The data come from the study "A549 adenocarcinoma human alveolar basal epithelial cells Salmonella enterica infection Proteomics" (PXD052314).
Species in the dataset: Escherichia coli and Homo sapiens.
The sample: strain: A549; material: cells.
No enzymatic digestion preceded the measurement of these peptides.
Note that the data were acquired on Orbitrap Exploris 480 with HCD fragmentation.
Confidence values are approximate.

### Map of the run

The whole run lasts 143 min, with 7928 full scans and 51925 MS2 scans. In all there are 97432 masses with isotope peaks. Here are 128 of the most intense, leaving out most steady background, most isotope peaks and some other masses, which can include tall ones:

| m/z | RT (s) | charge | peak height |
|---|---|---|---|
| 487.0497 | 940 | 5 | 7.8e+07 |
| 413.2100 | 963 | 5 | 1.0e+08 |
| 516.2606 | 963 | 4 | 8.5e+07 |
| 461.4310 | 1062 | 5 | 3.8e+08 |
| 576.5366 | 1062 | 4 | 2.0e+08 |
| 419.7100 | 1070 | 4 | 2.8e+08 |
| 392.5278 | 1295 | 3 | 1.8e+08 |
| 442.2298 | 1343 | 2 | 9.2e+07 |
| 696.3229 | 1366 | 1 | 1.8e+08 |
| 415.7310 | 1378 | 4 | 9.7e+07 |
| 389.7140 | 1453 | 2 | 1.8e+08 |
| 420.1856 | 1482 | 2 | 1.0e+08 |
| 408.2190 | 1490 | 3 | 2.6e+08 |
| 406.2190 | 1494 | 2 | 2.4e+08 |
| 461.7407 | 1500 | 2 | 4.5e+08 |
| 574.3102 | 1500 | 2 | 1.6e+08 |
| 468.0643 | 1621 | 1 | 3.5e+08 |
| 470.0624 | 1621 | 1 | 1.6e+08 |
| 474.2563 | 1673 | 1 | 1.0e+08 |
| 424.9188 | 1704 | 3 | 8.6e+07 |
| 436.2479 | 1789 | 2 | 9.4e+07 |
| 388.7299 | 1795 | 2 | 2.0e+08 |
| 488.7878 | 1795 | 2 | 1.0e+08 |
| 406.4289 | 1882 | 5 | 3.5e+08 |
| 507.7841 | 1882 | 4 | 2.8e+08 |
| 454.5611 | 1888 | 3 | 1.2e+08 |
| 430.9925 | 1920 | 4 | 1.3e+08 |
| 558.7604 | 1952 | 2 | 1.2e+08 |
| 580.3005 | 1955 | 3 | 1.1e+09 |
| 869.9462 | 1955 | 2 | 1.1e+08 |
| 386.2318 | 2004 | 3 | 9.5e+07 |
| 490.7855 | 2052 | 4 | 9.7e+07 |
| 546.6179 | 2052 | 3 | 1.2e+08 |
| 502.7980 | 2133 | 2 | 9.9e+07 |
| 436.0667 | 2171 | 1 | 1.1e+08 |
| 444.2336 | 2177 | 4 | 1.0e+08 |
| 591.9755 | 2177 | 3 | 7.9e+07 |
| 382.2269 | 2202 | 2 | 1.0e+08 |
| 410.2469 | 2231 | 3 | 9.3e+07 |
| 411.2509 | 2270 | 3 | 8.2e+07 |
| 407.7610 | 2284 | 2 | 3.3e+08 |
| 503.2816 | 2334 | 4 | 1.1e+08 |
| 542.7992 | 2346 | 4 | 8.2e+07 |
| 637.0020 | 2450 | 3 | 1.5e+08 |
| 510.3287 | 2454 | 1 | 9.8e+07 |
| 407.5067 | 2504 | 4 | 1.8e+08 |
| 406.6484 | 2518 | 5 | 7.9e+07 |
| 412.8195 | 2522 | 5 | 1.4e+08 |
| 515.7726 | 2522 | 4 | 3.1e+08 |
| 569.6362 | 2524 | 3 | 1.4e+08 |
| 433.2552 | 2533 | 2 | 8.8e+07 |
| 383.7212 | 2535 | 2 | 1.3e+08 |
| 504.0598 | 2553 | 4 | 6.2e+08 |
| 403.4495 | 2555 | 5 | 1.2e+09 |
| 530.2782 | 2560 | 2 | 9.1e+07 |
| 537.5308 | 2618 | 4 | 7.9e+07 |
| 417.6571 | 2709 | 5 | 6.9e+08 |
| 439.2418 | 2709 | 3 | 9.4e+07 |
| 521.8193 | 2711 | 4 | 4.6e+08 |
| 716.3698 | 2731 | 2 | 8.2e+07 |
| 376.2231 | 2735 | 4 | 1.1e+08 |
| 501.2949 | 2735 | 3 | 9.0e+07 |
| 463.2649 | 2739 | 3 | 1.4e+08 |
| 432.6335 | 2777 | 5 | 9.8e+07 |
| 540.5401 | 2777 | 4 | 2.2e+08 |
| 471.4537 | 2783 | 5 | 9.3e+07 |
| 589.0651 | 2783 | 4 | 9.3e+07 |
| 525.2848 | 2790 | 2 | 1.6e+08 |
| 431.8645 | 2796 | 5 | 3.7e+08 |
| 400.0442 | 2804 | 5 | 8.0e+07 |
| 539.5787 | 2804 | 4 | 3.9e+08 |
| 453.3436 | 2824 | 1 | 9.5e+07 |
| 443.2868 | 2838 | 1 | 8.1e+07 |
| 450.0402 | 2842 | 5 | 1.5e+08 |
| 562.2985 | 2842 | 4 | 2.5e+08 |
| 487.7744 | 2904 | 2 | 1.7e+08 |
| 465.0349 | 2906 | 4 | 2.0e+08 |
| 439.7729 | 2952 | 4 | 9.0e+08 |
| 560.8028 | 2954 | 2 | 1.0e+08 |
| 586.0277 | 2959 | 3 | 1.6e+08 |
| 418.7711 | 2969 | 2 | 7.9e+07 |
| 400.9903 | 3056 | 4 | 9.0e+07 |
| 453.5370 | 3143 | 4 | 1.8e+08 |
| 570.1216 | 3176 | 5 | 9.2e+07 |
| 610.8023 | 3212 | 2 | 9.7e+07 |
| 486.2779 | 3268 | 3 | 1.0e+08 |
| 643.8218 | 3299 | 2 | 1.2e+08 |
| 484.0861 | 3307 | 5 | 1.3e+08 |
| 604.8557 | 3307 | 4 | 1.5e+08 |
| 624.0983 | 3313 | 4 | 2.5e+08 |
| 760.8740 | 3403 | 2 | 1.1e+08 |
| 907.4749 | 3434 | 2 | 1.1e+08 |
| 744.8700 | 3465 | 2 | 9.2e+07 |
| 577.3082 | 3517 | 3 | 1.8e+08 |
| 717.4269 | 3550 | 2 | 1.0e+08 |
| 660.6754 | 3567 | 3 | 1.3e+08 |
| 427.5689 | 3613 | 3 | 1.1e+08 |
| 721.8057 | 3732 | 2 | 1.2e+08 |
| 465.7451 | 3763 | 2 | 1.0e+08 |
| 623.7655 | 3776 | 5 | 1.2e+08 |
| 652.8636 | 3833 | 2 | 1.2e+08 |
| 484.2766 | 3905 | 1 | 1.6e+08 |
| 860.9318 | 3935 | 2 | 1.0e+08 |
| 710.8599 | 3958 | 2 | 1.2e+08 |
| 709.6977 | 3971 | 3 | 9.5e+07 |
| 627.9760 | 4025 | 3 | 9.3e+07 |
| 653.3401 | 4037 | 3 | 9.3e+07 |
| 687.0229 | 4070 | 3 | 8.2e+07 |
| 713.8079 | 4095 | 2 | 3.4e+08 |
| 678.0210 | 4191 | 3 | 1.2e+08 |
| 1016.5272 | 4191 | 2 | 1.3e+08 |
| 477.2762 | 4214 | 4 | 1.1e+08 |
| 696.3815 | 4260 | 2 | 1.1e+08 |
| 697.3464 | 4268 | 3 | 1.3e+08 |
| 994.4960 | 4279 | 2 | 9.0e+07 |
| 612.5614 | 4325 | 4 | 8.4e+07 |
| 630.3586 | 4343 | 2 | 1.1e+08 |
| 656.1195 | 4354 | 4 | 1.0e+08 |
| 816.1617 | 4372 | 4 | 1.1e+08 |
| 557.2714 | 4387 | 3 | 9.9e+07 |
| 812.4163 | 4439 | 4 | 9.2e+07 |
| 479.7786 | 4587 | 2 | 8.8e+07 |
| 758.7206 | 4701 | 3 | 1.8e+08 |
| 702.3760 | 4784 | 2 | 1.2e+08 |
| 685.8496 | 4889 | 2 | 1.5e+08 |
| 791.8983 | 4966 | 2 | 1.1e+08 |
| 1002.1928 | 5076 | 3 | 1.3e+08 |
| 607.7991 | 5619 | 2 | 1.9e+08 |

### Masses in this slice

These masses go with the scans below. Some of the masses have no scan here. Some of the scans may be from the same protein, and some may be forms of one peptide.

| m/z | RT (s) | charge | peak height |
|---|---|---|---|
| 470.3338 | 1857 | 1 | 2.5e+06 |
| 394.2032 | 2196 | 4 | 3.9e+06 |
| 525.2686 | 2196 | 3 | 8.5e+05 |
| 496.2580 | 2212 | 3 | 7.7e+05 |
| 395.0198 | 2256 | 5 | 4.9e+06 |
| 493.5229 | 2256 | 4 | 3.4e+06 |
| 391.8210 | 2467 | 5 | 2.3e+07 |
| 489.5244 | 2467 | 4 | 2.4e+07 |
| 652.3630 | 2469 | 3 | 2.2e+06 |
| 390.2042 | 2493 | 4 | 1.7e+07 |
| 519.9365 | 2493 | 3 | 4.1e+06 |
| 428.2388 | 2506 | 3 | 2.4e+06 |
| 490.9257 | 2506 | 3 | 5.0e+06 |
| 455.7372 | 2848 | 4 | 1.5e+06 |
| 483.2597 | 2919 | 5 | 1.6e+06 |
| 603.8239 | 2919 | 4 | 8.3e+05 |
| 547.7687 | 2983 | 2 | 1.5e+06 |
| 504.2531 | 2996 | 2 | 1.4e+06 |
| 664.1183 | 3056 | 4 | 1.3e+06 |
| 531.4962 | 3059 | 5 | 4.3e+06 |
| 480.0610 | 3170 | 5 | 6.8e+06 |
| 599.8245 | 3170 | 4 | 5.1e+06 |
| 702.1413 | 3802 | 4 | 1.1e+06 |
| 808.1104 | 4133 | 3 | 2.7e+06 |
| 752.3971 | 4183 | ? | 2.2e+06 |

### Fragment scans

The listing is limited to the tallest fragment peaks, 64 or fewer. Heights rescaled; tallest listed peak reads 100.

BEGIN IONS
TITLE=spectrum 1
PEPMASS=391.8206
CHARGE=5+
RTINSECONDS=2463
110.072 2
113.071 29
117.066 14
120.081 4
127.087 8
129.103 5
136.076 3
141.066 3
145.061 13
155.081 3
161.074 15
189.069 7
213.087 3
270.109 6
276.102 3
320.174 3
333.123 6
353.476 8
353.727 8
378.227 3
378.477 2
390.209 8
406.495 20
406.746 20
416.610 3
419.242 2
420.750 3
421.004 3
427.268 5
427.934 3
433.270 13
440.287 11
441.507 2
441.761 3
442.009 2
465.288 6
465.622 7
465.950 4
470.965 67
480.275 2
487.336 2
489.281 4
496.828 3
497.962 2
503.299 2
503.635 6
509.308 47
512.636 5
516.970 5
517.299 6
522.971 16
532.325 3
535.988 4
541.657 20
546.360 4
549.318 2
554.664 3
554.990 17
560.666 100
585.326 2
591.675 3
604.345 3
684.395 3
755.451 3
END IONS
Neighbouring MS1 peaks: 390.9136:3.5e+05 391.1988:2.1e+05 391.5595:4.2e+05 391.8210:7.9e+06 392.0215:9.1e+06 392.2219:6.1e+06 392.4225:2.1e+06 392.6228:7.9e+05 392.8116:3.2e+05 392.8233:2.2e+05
Labelled peaks: y4 at 487.336, y7^2+ +VHR at 440.287, y8^2+ +L at 496.828, y9^2+ +V at 546.360, y10^3+ +R at 416.610, y11^3+ +Y at 470.965, y12^3+ +D at 509.308, y13^3+ +P at 541.657, y14^3+ +G at 560.666, y15^3+ +M at 604.345, b2 +SG at 145.061, b3 +M at 276.102, b4 +G at 333.123, a2 at 117.066, int GP-28 at 127.087, int GP at 155.081, int GM-28 at 161.074, int GM at 189.069, int PD at 213.087, int GPD at 270.109, int YR at 320.174, int YRV at 419.242, int YRVL at 532.325, immonium H at 110.072, immonium Y at 136.076
Plausible peptides:
* SGMGPDYRVLVHRARKL [0.99]
From: Proteasome subunit alpha type-2 (PSMA2, P25787)

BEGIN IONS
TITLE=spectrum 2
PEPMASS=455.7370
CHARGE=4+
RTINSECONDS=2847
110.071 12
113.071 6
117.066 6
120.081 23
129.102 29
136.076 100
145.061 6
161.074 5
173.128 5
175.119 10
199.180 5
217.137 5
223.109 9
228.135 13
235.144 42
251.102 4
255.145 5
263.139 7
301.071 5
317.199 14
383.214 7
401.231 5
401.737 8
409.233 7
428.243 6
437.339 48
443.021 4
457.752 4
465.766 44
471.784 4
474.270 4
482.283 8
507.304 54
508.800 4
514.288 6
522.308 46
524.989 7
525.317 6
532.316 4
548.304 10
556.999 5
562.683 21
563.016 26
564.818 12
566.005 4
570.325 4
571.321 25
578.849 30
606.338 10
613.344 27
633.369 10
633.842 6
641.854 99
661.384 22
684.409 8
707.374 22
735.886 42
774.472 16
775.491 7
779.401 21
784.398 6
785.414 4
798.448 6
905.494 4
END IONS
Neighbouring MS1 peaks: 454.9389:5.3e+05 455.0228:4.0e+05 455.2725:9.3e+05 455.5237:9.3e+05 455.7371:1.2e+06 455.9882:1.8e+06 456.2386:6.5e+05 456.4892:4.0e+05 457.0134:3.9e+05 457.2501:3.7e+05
Labelled peaks: y3 +HRA at 383.214, y4 +V at 482.283, y8^2+ at 507.304, y9^2+ +D at 564.818, y10^2+ +P at 613.344, y10^3+ at 409.233, y11^2+ +G at 641.854, y11^3+ at 428.243, y12^2+ +M at 707.374, y13^2+ +G at 735.886, y14^2+ +S at 779.401, b2 +VY at 263.139, a2 at 235.144, int SG-28 at 117.066, int SG at 145.061, int YS-28 at 223.109, int YS at 251.102, immonium H at 110.071, immonium Y at 136.076
Plausible peptides:
* VYSGMGPDYRVLVHRA [0.99]
From: Proteasome subunit alpha type-2 (PSMA2, P25787)

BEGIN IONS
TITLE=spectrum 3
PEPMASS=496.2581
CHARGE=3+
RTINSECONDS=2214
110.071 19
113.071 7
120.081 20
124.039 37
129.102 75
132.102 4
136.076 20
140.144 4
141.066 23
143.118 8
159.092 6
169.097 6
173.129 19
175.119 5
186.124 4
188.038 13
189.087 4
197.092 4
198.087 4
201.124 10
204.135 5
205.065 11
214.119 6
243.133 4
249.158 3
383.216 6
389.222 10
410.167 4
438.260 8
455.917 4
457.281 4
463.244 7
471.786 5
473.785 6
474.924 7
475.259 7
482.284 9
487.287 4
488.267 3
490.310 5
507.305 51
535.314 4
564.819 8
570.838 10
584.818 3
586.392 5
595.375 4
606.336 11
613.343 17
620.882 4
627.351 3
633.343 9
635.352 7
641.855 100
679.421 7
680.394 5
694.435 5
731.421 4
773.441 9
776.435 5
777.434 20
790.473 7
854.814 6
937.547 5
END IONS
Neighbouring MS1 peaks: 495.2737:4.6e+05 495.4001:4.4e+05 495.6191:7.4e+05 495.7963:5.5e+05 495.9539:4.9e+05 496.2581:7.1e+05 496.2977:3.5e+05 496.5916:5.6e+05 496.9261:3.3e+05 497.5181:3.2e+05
Compared with scan 2, this peptide measures about 333.17 Da lighter. The peaks in common include that scan's y3, y4, y8^2+, y9^2+, y10^2+ and y11^2+.
Labelled peaks: y3 +HRA at 383.216, y4 +V at 482.284, y5 +L at 595.375, y6 +V at 694.435, y8^2+ +YR at 507.305, y9^2+ +D at 564.819, y10^2+ +P at 613.343, y11^2+ +G at 641.855, b2 +GM(+15.99) at 205.065, y11-17^2+ at 633.343, b2-64 at 141.066, b3-64 at 198.087, b5-64 at 410.167, p-64^3+ at 474.924, immonium H at 110.071, immonium Y at 136.076, p-64^3+ isotope at 475.259
Plausible peptides:
* GM(+15.99)GPDYRVLVHRA [0.99]
From: Proteasome subunit alpha type-2 (PSMA2, P25787)

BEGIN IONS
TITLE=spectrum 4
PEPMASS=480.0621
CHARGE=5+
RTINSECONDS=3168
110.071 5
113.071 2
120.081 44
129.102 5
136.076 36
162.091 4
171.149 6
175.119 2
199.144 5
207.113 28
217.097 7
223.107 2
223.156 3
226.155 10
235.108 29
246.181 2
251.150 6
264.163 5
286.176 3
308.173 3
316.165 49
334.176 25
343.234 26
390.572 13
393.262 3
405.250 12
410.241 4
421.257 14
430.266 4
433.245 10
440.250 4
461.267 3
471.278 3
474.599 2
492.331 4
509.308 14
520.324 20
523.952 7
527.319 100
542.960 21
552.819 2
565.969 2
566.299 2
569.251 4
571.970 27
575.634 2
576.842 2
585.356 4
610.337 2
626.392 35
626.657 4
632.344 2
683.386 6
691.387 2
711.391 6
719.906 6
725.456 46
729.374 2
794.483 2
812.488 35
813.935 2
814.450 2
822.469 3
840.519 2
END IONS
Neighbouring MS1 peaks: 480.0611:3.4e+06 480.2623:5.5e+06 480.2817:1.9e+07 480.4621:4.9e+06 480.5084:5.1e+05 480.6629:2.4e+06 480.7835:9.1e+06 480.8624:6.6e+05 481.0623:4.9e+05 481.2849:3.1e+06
Labelled peaks: y1 +R at 175.119, y9^2+ at 585.356, y9^3+ at 390.572, y11^3+ +PD at 461.267, y12^2+ +G at 719.906, y13^3+ +M at 523.952, y14^2+ +G at 813.935, y14^3+ at 542.960, y15^3+ +S at 571.970, b2 +HI at 251.150, b3 +G at 308.173, b4 +L at 421.257, b5 +V at 520.324, b6 +Y at 683.386, y9-17^2+ at 576.842, y12-17^2+ at 711.391, a2 at 223.156, a4 at 393.262, a5 at 492.331, immonium H at 110.071, immonium Y at 136.076
Plausible peptides:
* HIGLVYSGMGPDYRVLVHRAR [0.99]
From: Proteasome subunit alpha type-2 (PSMA2, P25787)
Likely co-fragmented peptide: FSVVPSPKV (2+), giving b2 at 235.108, y2 at 246.181, b3 at 334.176, y3 at 343.234, y4 at 430.266, b4 at 433.245, y5 at 527.319, y7 at 725.456, y8 at 812.488

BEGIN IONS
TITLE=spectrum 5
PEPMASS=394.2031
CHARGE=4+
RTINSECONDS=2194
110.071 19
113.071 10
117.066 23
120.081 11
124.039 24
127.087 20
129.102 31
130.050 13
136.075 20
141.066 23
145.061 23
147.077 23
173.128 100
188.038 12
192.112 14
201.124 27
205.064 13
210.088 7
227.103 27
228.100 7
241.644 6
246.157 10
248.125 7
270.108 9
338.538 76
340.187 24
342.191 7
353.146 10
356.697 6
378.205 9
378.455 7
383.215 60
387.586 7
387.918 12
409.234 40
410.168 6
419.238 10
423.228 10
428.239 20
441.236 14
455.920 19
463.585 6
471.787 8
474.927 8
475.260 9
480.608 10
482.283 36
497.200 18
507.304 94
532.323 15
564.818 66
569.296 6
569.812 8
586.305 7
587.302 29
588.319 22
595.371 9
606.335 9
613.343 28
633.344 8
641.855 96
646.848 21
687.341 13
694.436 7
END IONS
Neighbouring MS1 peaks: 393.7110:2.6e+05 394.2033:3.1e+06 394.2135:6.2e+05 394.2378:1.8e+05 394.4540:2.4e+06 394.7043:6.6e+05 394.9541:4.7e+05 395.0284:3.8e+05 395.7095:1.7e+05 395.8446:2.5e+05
Against scan 3, this peptide measures about 87.03 Da heavier. Shared peaks include that scan's y3, y4, y5, y6, y8^2+, y9^2+, y10^2+ and y11^2+.
Labelled peaks: y2 +RA at 246.157, y3 +H at 383.215, y3^2+ at 192.112, y4 +V at 482.283, y4^2+ at 241.644, y5 +L at 595.371, y6 +V at 694.436, y8^2+ +YR at 507.304, y8^3+ at 338.538, y9^2+ +D at 564.818, y10^2+ +P at 613.343, y10^3+ at 409.234, y11^2+ +G at 641.855, y11^3+ at 428.239, b2 +SG at 145.061, y11-17^2+ at 633.344, b3-64 at 228.100, b6-64 at 497.200, a2 at 117.066, p-64^4+ at 378.205, int GM(+15.99) at 205.064, int GPD at 270.108, int YRV at 419.238, int YRVL at 532.323, immonium H at 110.071, immonium Y at 136.075, p-64^4+ isotope at 378.455
Plausible peptides:
* SGM(+15.99)GPDYRVLVHRA [0.99]
From: Proteasome subunit alpha type-2 (PSMA2, P25787)

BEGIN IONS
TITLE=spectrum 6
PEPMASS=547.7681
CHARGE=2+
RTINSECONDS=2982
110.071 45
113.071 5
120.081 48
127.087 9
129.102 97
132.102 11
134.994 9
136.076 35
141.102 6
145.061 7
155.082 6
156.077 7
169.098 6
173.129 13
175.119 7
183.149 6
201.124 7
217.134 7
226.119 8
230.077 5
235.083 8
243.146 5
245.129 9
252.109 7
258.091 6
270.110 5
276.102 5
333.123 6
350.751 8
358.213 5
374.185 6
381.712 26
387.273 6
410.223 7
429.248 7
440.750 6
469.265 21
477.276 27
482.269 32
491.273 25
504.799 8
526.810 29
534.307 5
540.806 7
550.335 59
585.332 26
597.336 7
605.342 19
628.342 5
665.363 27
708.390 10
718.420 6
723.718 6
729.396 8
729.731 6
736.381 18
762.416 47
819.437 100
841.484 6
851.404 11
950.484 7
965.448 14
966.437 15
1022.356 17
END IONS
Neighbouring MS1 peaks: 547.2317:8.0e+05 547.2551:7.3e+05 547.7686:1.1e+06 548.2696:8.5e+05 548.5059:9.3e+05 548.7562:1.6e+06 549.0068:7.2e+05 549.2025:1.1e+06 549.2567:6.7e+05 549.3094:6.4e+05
Compared with scan 1, this peptide measures about 860.54 Da lighter. Recurring here: scan 1's b2, b3 and b4.
Labelled peaks: y1 +L at 132.102, y3 +RV at 387.273, y4 +Y at 550.335, y5 +D at 665.363, y6 +P at 762.416, y6^2+ at 381.712, y7 +G at 819.437, y7^2+ at 410.223, y8 +M at 950.484, b2 +SG at 145.061, b3 +M at 276.102, b4 +G at 333.123, b3-18 at 258.091, int GPD at 270.110, immonium Y at 136.076
Plausible peptides:
* SGMGPDYRVL [0.99]
From: Proteasome subunit alpha type-2 (PSMA2, P25787)

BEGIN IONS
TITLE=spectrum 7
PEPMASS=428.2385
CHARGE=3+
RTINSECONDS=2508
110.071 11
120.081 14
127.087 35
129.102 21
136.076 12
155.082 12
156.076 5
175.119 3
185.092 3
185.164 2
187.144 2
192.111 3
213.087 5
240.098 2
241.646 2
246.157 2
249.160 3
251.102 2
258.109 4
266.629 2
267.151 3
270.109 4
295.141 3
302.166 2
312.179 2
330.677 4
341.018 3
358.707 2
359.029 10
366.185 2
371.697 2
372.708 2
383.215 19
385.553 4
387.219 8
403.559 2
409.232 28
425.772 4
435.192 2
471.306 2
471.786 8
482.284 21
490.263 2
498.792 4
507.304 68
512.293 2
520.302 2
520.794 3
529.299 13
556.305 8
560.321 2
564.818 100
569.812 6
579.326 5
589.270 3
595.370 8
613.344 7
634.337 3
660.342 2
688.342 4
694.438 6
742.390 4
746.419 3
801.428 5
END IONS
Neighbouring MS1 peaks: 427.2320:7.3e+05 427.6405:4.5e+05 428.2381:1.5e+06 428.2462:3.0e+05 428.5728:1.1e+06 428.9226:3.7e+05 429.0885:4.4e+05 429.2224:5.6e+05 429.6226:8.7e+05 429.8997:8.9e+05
Against scan 2, this peptide measures about 537.23 Da lighter. The peaks in common include scan 2's y3, y4, y8^2+, y9^2+, y10^2+ and y10^3+.
Labelled peaks: y2 +RA at 246.157, y3 +H at 383.215, y3^2+ at 192.111, y4 +V at 482.284, y4^2+ at 241.646, y5 +L at 595.370, y6 +V at 694.438, y7^2+ +R at 425.772, y8^2+ +Y at 507.304, y9^2+ +D at 564.818, y10^2+ +P at 613.344, y10^3+ at 409.232, b2 +GP at 155.082, b3 +D at 270.109, b5 +YR at 589.270, b5^2+ at 295.141, b6 +V at 688.342, b7 +L at 801.428, y3-17 at 366.185, y8-17^2+ at 498.792, y9-17^2+ at 556.305, a2 at 127.087, a6 at 660.342, int PD-28 at 185.092, int PD at 213.087, immonium H at 110.071, immonium Y at 136.076
Plausible peptides:
* GPDYRVLVHRA [0.99]
From: Proteasome subunit alpha type-2 (PSMA2, P25787)

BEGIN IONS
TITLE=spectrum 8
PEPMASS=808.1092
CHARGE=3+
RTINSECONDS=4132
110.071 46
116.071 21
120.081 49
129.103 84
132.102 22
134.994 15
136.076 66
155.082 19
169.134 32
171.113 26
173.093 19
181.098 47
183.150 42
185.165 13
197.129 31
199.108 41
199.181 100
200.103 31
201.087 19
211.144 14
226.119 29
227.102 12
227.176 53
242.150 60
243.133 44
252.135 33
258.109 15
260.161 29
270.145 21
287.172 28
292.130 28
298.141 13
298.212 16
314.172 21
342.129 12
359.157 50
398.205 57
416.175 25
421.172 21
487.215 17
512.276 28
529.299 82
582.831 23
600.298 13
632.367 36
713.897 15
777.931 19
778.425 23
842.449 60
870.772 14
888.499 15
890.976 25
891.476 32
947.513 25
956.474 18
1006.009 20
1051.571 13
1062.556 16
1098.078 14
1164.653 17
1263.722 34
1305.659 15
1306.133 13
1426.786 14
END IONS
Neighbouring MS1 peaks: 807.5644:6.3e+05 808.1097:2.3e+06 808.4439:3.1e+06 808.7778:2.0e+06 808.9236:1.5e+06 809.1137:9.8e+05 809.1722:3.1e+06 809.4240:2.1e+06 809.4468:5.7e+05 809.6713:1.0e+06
Labelled peaks: y1 +L at 132.102, y2 +Q at 260.161, y5 +PTA at 529.299, b7 at 888.499, b8 +Y at 1051.571, b9 +L at 1164.653, b9^2+ at 582.831, b10 +V at 1263.722, b10^2+ at 632.367, b11 +Y at 1426.786, b11^2+ at 713.897, b12^2+ +Q at 777.931, b13^2+ +E at 842.449, b14^2+ +P at 890.976, b15^2+ +I at 947.513, y2-18 at 242.150, y2-17 at 243.133, y3-17 at 314.172, y5-17 at 512.276, int PTA-18 at 252.135, int PTA at 270.145, int PTAQ at 398.205, int YQE at 421.172, immonium Y at 136.076, b14^2+ isotope at 891.476
Plausible peptides:
* RKLAQQYYLVYQEPIPTAQL [0.98]
From: Proteasome subunit alpha type-2 (PSMA2, P25787)

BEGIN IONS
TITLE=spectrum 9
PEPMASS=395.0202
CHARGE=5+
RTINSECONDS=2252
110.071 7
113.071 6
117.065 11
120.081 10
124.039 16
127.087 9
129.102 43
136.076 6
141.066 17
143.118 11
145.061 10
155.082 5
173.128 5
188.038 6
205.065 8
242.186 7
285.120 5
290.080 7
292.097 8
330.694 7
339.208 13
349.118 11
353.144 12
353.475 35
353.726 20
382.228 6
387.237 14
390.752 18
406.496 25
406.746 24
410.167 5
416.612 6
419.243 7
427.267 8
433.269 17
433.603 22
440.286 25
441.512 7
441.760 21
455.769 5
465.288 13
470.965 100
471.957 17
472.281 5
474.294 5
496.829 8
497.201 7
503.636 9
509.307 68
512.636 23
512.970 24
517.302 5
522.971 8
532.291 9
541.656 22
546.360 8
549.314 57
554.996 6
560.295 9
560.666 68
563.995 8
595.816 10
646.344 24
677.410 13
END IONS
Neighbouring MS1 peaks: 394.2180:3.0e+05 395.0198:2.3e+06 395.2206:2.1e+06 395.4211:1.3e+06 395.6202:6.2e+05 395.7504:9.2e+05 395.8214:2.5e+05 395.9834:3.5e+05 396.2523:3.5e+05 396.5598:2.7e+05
Against scan 1, this peptide measures about 16.00 Da heavier. The peaks in common include scan 1's y7^2+, y8^2+, y9^2+, y10^3+, y11^3+, y12^3+, y13^3+ and y14^3+. Shifted by that mass: scan 1's b3 to 292.097, b4 to 349.118.
Labelled peaks: y6^2+ at 390.752, y7^2+ +V at 440.286, y8^2+ +L at 496.829, y9^2+ +V at 546.360, y10^3+ +R at 416.612, y11^3+ +Y at 470.965, y12^3+ +D at 509.307, y13^3+ +P at 541.656, y14^3+ +G at 560.666, b2 +SG at 145.061, b3 +M(+15.99) at 292.097, b4 +G at 349.118, y2-18 at 242.186, b4-64 at 285.120, b6-64 at 497.201, a2 at 117.065, int YRV at 419.243, immonium H at 110.071, immonium Y at 136.076
Plausible peptides:
* SGM(+15.99)GPDYRVLVHRARKL [0.99]
From: Proteasome subunit alpha type-2 (PSMA2, P25787)

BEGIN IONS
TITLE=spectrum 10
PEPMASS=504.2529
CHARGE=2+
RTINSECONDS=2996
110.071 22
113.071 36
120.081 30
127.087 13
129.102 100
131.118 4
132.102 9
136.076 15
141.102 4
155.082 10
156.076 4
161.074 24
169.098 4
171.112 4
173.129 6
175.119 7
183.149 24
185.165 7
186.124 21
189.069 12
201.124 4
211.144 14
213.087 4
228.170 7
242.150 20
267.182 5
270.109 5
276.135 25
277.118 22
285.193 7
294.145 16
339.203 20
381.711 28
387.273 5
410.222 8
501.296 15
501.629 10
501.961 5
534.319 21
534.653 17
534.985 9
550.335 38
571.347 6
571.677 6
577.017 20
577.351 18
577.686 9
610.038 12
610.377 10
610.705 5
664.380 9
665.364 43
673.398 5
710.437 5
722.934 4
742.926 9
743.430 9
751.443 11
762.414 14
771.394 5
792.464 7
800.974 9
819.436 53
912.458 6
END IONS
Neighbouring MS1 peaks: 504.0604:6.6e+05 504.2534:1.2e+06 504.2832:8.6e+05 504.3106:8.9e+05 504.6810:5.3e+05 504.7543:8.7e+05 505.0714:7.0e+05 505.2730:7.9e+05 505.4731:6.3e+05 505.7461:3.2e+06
Compared with scan 6, the neutral mass is about 87.03 Da lighter. Recurring here: scan 6's y1, y3, y4, y5, y6, y6^2+, y7 and y7^2+. Moved by the same mass: that scan's b3 to 189.069 (b2 here).
Labelled peaks: y1 +L at 132.102, y3 +RV at 387.273, y4 +Y at 550.335, y5 +D at 665.364, y6 +P at 762.414, y6^2+ at 381.711, y7 +G at 819.436, y7^2+ at 410.222, b2 +GM at 189.069, a2 at 161.074, int GPD at 270.109, immonium Y at 136.076
Plausible peptides:
* GMGPDYRVL [0.99]
From: Proteasome subunit alpha type-2 (PSMA2, P25787)

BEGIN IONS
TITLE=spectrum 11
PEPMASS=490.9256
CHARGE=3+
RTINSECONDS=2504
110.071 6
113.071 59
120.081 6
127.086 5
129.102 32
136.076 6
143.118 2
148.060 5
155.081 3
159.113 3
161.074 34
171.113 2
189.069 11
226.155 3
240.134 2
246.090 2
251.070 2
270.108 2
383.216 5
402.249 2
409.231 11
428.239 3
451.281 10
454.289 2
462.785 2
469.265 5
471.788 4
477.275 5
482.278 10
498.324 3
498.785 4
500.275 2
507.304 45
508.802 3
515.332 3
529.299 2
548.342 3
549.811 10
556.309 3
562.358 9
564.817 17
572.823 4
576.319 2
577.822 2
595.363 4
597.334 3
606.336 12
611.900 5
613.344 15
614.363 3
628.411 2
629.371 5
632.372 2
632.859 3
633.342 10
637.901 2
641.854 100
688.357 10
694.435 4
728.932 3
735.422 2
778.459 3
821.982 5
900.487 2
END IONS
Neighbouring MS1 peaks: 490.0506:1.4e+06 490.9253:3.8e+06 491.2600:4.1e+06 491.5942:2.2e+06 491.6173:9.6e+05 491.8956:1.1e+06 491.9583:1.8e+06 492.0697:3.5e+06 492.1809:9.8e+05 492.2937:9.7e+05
Against scan 3, this peptide measures about 16.00 Da lighter. Recurring here: scan 3's y3, y4, y5, y6, y8^2+, y9^2+, y10^2+ and y11^2+. Moved by the same mass: that scan's b2 to 189.069.
Labelled peaks: y3 +HRA at 383.216, y4 +V at 482.278, y5 +L at 595.363, y6 +V at 694.435, y8^2+ +YR at 507.304, y9^2+ +D at 564.817, y10^2+ +P at 613.344, y10^3+ at 409.231, y11^2+ +G at 641.854, y11^3+ at 428.239, b2 +GM at 189.069, b3 +G at 246.090, y8-17^2+ at 498.785, y9-17^2+ at 556.309, y11-17^2+ at 633.342, a2 at 161.074, int GP-28 at 127.086, int GP at 155.081, int GPD at 270.108, immonium H at 110.071, immonium Y at 136.076
Plausible peptides:
* GMGPDYRVLVHRA [0.99]
From: Proteasome subunit alpha type-2 (PSMA2, P25787)

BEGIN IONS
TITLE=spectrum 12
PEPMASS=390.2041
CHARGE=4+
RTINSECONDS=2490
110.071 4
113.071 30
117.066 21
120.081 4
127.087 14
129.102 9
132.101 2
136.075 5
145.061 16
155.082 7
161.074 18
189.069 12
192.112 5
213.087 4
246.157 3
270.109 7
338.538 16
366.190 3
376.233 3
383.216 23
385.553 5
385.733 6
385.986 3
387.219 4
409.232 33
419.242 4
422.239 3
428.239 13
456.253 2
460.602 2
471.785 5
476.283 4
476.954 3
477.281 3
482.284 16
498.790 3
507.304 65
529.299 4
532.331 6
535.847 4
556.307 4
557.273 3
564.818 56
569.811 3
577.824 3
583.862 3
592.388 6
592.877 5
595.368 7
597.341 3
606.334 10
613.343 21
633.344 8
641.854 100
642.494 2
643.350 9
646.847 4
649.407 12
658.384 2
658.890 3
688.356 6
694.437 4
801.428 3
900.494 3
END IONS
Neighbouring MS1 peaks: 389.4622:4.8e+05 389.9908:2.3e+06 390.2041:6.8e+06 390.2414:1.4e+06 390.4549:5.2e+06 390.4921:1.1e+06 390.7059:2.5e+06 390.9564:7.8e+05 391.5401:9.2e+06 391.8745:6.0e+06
Relative to scan 5, the neutral mass is about 16.00 Da lighter. The peaks in common include scan 5's y6, y8^2+, y8^3+, y9^2+, y10^2+, y10^3+, y11^2+ and y11^3+.
Labelled peaks: y2 +RA at 246.157, y3 +H at 383.216, y3^2+ at 192.112, y4 +V at 482.284, y5 +L at 595.368, y6 +V at 694.437, y8^2+ +YR at 507.304, y8^3+ at 338.538, y9^2+ +D at 564.818, y10^2+ +P at 613.343, y10^3+ at 409.232, y11^2+ +G at 641.854, y11^3+ at 428.239, b2 +SG at 145.061, y3-17 at 366.190, y8-17^2+ at 498.790, y9-17^2+ at 556.307, y11-17^2+ at 633.344, a2 at 117.066, int GP-28 at 127.087, int GP at 155.082, int GM-28 at 161.074, int GM at 189.069, int PD at 213.087, int GPD at 270.109, int YRV at 419.242, immonium H at 110.071, immonium Y at 136.075
Plausible peptides:
* SGMGPDYRVLVHRA [0.99]
From: Proteasome subunit alpha type-2 (PSMA2, P25787)

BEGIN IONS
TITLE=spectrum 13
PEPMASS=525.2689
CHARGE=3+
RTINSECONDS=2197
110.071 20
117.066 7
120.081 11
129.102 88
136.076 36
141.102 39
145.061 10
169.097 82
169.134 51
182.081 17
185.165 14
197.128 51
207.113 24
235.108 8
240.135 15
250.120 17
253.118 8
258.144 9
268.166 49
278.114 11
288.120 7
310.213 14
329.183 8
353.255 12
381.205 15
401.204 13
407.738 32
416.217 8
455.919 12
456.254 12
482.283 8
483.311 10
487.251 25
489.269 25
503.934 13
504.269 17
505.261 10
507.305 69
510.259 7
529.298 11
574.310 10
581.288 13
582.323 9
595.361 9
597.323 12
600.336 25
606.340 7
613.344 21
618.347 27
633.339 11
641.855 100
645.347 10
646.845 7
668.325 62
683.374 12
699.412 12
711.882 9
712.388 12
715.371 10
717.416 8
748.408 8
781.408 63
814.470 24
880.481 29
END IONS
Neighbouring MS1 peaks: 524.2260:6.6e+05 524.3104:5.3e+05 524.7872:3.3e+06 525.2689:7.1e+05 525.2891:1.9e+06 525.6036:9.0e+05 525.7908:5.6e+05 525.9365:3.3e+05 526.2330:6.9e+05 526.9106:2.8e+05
Same neutral mass as scan 5, at another charge and at about the same time. Recurring here: that scan's b2, y4, y8^2+, y10^2+ and y11^2+.
Labelled peaks: y4 at 482.283, y8^2+ at 507.305, y10^2+ +PD at 613.344, y11^2+ +G at 641.855, y12^2+ +M(+15.99) at 715.371, b2 +SG at 145.061, y11-17^2+ at 633.339, y12-64^2+ at 683.374, a2 at 117.066, p-64^3+ at 503.934, immonium H at 110.071, immonium Y at 136.076, p-64^3+ isotope at 504.269
Plausible peptides:
* SGM(+15.99)GPDYRVLVHRA [0.90]
From: Proteasome subunit alpha type-2 (PSMA2, P25787)
Likely co-fragmented peptide: APVISAEKAY (2+), giving b2 at 169.097, y1 at 182.081, y2 at 253.118, b3 at 268.166, y4 at 510.259, y5 at 581.288, y6 at 668.325, y7 at 781.408, y8 at 880.481

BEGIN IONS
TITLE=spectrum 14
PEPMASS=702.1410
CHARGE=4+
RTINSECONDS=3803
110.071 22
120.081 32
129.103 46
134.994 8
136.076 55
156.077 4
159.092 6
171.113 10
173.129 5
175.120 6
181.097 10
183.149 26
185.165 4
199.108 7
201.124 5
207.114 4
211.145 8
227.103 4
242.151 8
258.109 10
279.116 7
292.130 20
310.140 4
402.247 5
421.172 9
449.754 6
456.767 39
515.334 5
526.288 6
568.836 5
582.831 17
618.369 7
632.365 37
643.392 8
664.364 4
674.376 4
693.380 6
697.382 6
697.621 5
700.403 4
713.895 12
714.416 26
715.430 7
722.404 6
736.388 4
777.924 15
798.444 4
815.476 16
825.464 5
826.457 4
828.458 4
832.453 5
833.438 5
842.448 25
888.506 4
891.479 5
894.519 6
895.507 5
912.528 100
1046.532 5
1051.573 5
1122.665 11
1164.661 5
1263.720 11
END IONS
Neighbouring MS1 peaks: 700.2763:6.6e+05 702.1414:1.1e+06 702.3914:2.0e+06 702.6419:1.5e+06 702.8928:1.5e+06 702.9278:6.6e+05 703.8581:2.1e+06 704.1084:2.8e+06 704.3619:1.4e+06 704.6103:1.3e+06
Compared with scan 8, the neutral mass is about 383.23 Da heavier. The peaks in common include scan 8's b8, b9, b9^2+, b10, b10^2+, b11^2+, b12^2+ and b13^2+. Shifted by that mass: that scan's y1 to 515.334 (y4 here), y2 to 643.392 (y5 here), y5 to 912.528 (y8 here).
Labelled peaks: y1 +R at 175.120, y3 +VQ at 402.247, y4 +L at 515.334, y5 +Q at 643.392, y7 +TA at 815.476, y8 +P at 912.528, y8^2+ at 456.767, y10 +PI at 1122.665, b7 at 888.506, b8 +Y at 1051.573, b8^2+ at 526.288, b9 +L at 1164.661, b9^2+ at 582.831, b10 +V at 1263.720, b10^2+ at 632.365, b11^2+ +Y at 713.895, b12^2+ +Q at 777.924, b13^2+ +E at 842.448, b16^3+ +PIP at 664.364, y7-17 at 798.444, y8-18 at 894.519, y8-17 at 895.507, b13-18^2+ at 833.438, int PT-28 at 171.113, int PT-18 at 181.097, int PI-28 at 183.149, int PT at 199.108, int PI at 211.145, int EP at 227.103, int QL at 242.151, int QE at 258.109, int QY at 292.130, int YQE at 421.172, immonium Y at 136.076
Plausible peptides:
* RKLAQQYYLVYQEPIPTAQLVQR [0.99]
From: Proteasome subunit alpha type-2 (PSMA2, P25787)

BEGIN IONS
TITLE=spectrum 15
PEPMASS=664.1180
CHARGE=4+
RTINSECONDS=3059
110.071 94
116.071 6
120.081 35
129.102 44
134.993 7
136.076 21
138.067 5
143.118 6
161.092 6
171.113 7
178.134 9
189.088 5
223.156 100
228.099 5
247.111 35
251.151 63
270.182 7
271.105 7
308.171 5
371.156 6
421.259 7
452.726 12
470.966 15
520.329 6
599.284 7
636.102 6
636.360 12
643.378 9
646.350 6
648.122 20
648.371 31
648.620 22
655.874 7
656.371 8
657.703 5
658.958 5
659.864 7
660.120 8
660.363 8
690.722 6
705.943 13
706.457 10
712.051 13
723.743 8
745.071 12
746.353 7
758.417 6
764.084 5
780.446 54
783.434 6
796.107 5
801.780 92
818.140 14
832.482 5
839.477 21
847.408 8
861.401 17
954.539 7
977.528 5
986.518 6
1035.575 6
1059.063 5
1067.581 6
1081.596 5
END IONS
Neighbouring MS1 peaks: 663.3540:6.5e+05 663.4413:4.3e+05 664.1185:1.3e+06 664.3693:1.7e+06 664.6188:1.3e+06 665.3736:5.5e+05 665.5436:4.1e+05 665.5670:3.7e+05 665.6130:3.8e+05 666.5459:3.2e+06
Against scan 4, this peptide measures about 257.17 Da heavier. The peaks in common include that scan's b2, b3, b4 and b5. Moved by the same mass, divided by the ion's charge: that scan's y15^3+ to 657.703 (y17^3+ here).
Labelled peaks: y11^2+ at 705.943, y11^3+ at 470.966, y17^3+ at 657.703, y18^2+ +Y at 1067.581, y18^3+ at 712.051, y19^3+ +V at 745.071, y21^3+ +GL at 801.780, y22^3+ +I at 839.477, b2 +HI at 251.151, b3 +G at 308.171, b4 +L at 421.259, b5 +V at 520.329, y17-17^2+ at 977.528, y18-64^2+ at 1035.575, y18-17^2+ at 1059.063, a2 at 223.156, p-64^4+ at 648.122, p-17^4+ at 659.864, int IG-28 at 143.118, int IG at 171.113, int GLV at 270.182, immonium H at 110.071, immonium Y at 136.076, p-64^4+ isotope at 648.371, p-64^4+ 2nd isotope at 648.620, p-17^4+ isotope at 660.120
Plausible peptides:
* HIGLVYSGM(+15.99)GPDYRVLVHRARKL [0.90]
From: Proteasome subunit alpha type-2 (PSMA2, P25787)

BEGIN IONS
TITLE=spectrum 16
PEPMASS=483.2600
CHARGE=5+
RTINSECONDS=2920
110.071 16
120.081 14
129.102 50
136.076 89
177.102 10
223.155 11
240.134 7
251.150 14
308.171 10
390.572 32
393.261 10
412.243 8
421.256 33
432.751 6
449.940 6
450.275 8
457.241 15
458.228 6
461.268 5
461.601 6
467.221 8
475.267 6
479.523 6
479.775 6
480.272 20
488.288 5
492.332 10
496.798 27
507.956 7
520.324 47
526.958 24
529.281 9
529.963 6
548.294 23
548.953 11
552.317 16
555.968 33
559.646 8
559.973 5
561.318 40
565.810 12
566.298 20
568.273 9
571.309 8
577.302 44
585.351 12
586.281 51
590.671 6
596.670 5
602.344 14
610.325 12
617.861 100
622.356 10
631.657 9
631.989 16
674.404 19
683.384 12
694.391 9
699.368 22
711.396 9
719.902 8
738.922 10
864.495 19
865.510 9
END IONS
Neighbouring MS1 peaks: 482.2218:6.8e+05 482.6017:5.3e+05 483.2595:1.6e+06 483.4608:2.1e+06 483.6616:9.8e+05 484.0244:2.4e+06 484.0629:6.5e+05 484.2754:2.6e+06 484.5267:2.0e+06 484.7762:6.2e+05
Compared with scan 4, this peptide measures about 15.99 Da heavier. Recurring here: scan 4's b3, b4, b5, b6, y9^2+, y9^3+, y11^3+ and y12^2+. Moved by the same mass, divided by the ion's charge: that scan's y13^3+ to 529.281, y14^3+ to 548.294, y15^3+ to 577.302.
Labelled peaks: y9^2+ at 585.351, y9^3+ at 390.572, y11^3+ +PD at 461.268, y12^2+ +G at 719.902, y12^3+ at 480.272, y13^3+ +M(+15.99) at 529.281, y14^3+ +G at 548.294, y15^3+ +S at 577.302, y16^3+ +Y at 631.657, b2 +HI at 251.150, b3 +G at 308.171, b4 +L at 421.256, b5 +V at 520.324, b6 +Y at 683.384, y12-17^2+ at 711.396, a2 at 223.155, a4 at 393.261, a5 at 492.332, immonium H at 110.071, immonium Y at 136.076, y11^3+ isotope at 461.601, y16^3+ isotope at 631.989
Plausible peptides:
* HIGLVYSGM(+15.99)GPDYRVLVHRAR [0.99]
From: Proteasome subunit alpha type-2 (PSMA2, P25787)

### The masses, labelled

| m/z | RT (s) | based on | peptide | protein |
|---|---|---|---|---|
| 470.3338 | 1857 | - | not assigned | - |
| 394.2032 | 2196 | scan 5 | SGM(+15.99)GPDYRVLVHRA | PSMA2 |
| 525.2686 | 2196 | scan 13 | SGM(+15.99)GPDYRVLVHRA | PSMA2 |
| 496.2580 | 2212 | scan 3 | GM(+15.99)GPDYRVLVHRA | PSMA2 |
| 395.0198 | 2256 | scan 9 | SGM(+15.99)GPDYRVLVHRARKL | PSMA2 |
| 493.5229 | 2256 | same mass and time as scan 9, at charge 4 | SGM(+15.99)GPDYRVLVHRARKL | PSMA2 |
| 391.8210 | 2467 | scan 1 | SGMGPDYRVLVHRARKL | PSMA2 |
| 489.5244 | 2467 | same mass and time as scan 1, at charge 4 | SGMGPDYRVLVHRARKL | PSMA2 |
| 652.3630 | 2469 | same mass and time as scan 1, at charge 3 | SGMGPDYRVLVHRARKL | PSMA2 |
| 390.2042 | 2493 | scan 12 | SGMGPDYRVLVHRA | PSMA2 |
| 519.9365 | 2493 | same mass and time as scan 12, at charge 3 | SGMGPDYRVLVHRA | PSMA2 |
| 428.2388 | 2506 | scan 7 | GPDYRVLVHRA | PSMA2 |
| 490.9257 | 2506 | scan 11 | GMGPDYRVLVHRA | PSMA2 |
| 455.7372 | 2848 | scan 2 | VYSGMGPDYRVLVHRA | PSMA2 |
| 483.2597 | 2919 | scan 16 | HIGLVYSGM(+15.99)GPDYRVLVHRAR | PSMA2 |
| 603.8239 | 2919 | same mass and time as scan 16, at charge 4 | HIGLVYSGM(+15.99)GPDYRVLVHRAR | PSMA2 |
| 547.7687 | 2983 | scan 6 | SGMGPDYRVL | PSMA2 |
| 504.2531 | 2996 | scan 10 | GMGPDYRVL | PSMA2 |
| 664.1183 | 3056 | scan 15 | HIGLVYSGM(+15.99)GPDYRVLVHRARKL | PSMA2 |
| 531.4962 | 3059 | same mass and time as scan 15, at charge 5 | HIGLVYSGM(+15.99)GPDYRVLVHRARKL | PSMA2 |
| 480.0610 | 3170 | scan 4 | HIGLVYSGMGPDYRVLVHRAR | PSMA2 |
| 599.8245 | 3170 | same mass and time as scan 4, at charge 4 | HIGLVYSGMGPDYRVLVHRAR | PSMA2 |
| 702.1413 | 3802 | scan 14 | RKLAQQYYLVYQEPIPTAQLVQR | PSMA2 |
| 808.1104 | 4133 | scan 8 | RKLAQQYYLVYQEPIPTAQL | PSMA2 |
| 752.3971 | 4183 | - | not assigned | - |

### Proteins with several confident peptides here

- Scans 1, 2, 3, 4, 5, 6, 7, 8, 9, 10, 11, 12, 13, 14, 15 and 16: 11 peptides of Proteasome subunit alpha type-2 (PSMA2, P25787). These scans cover residues 71-113 of its 234 residues.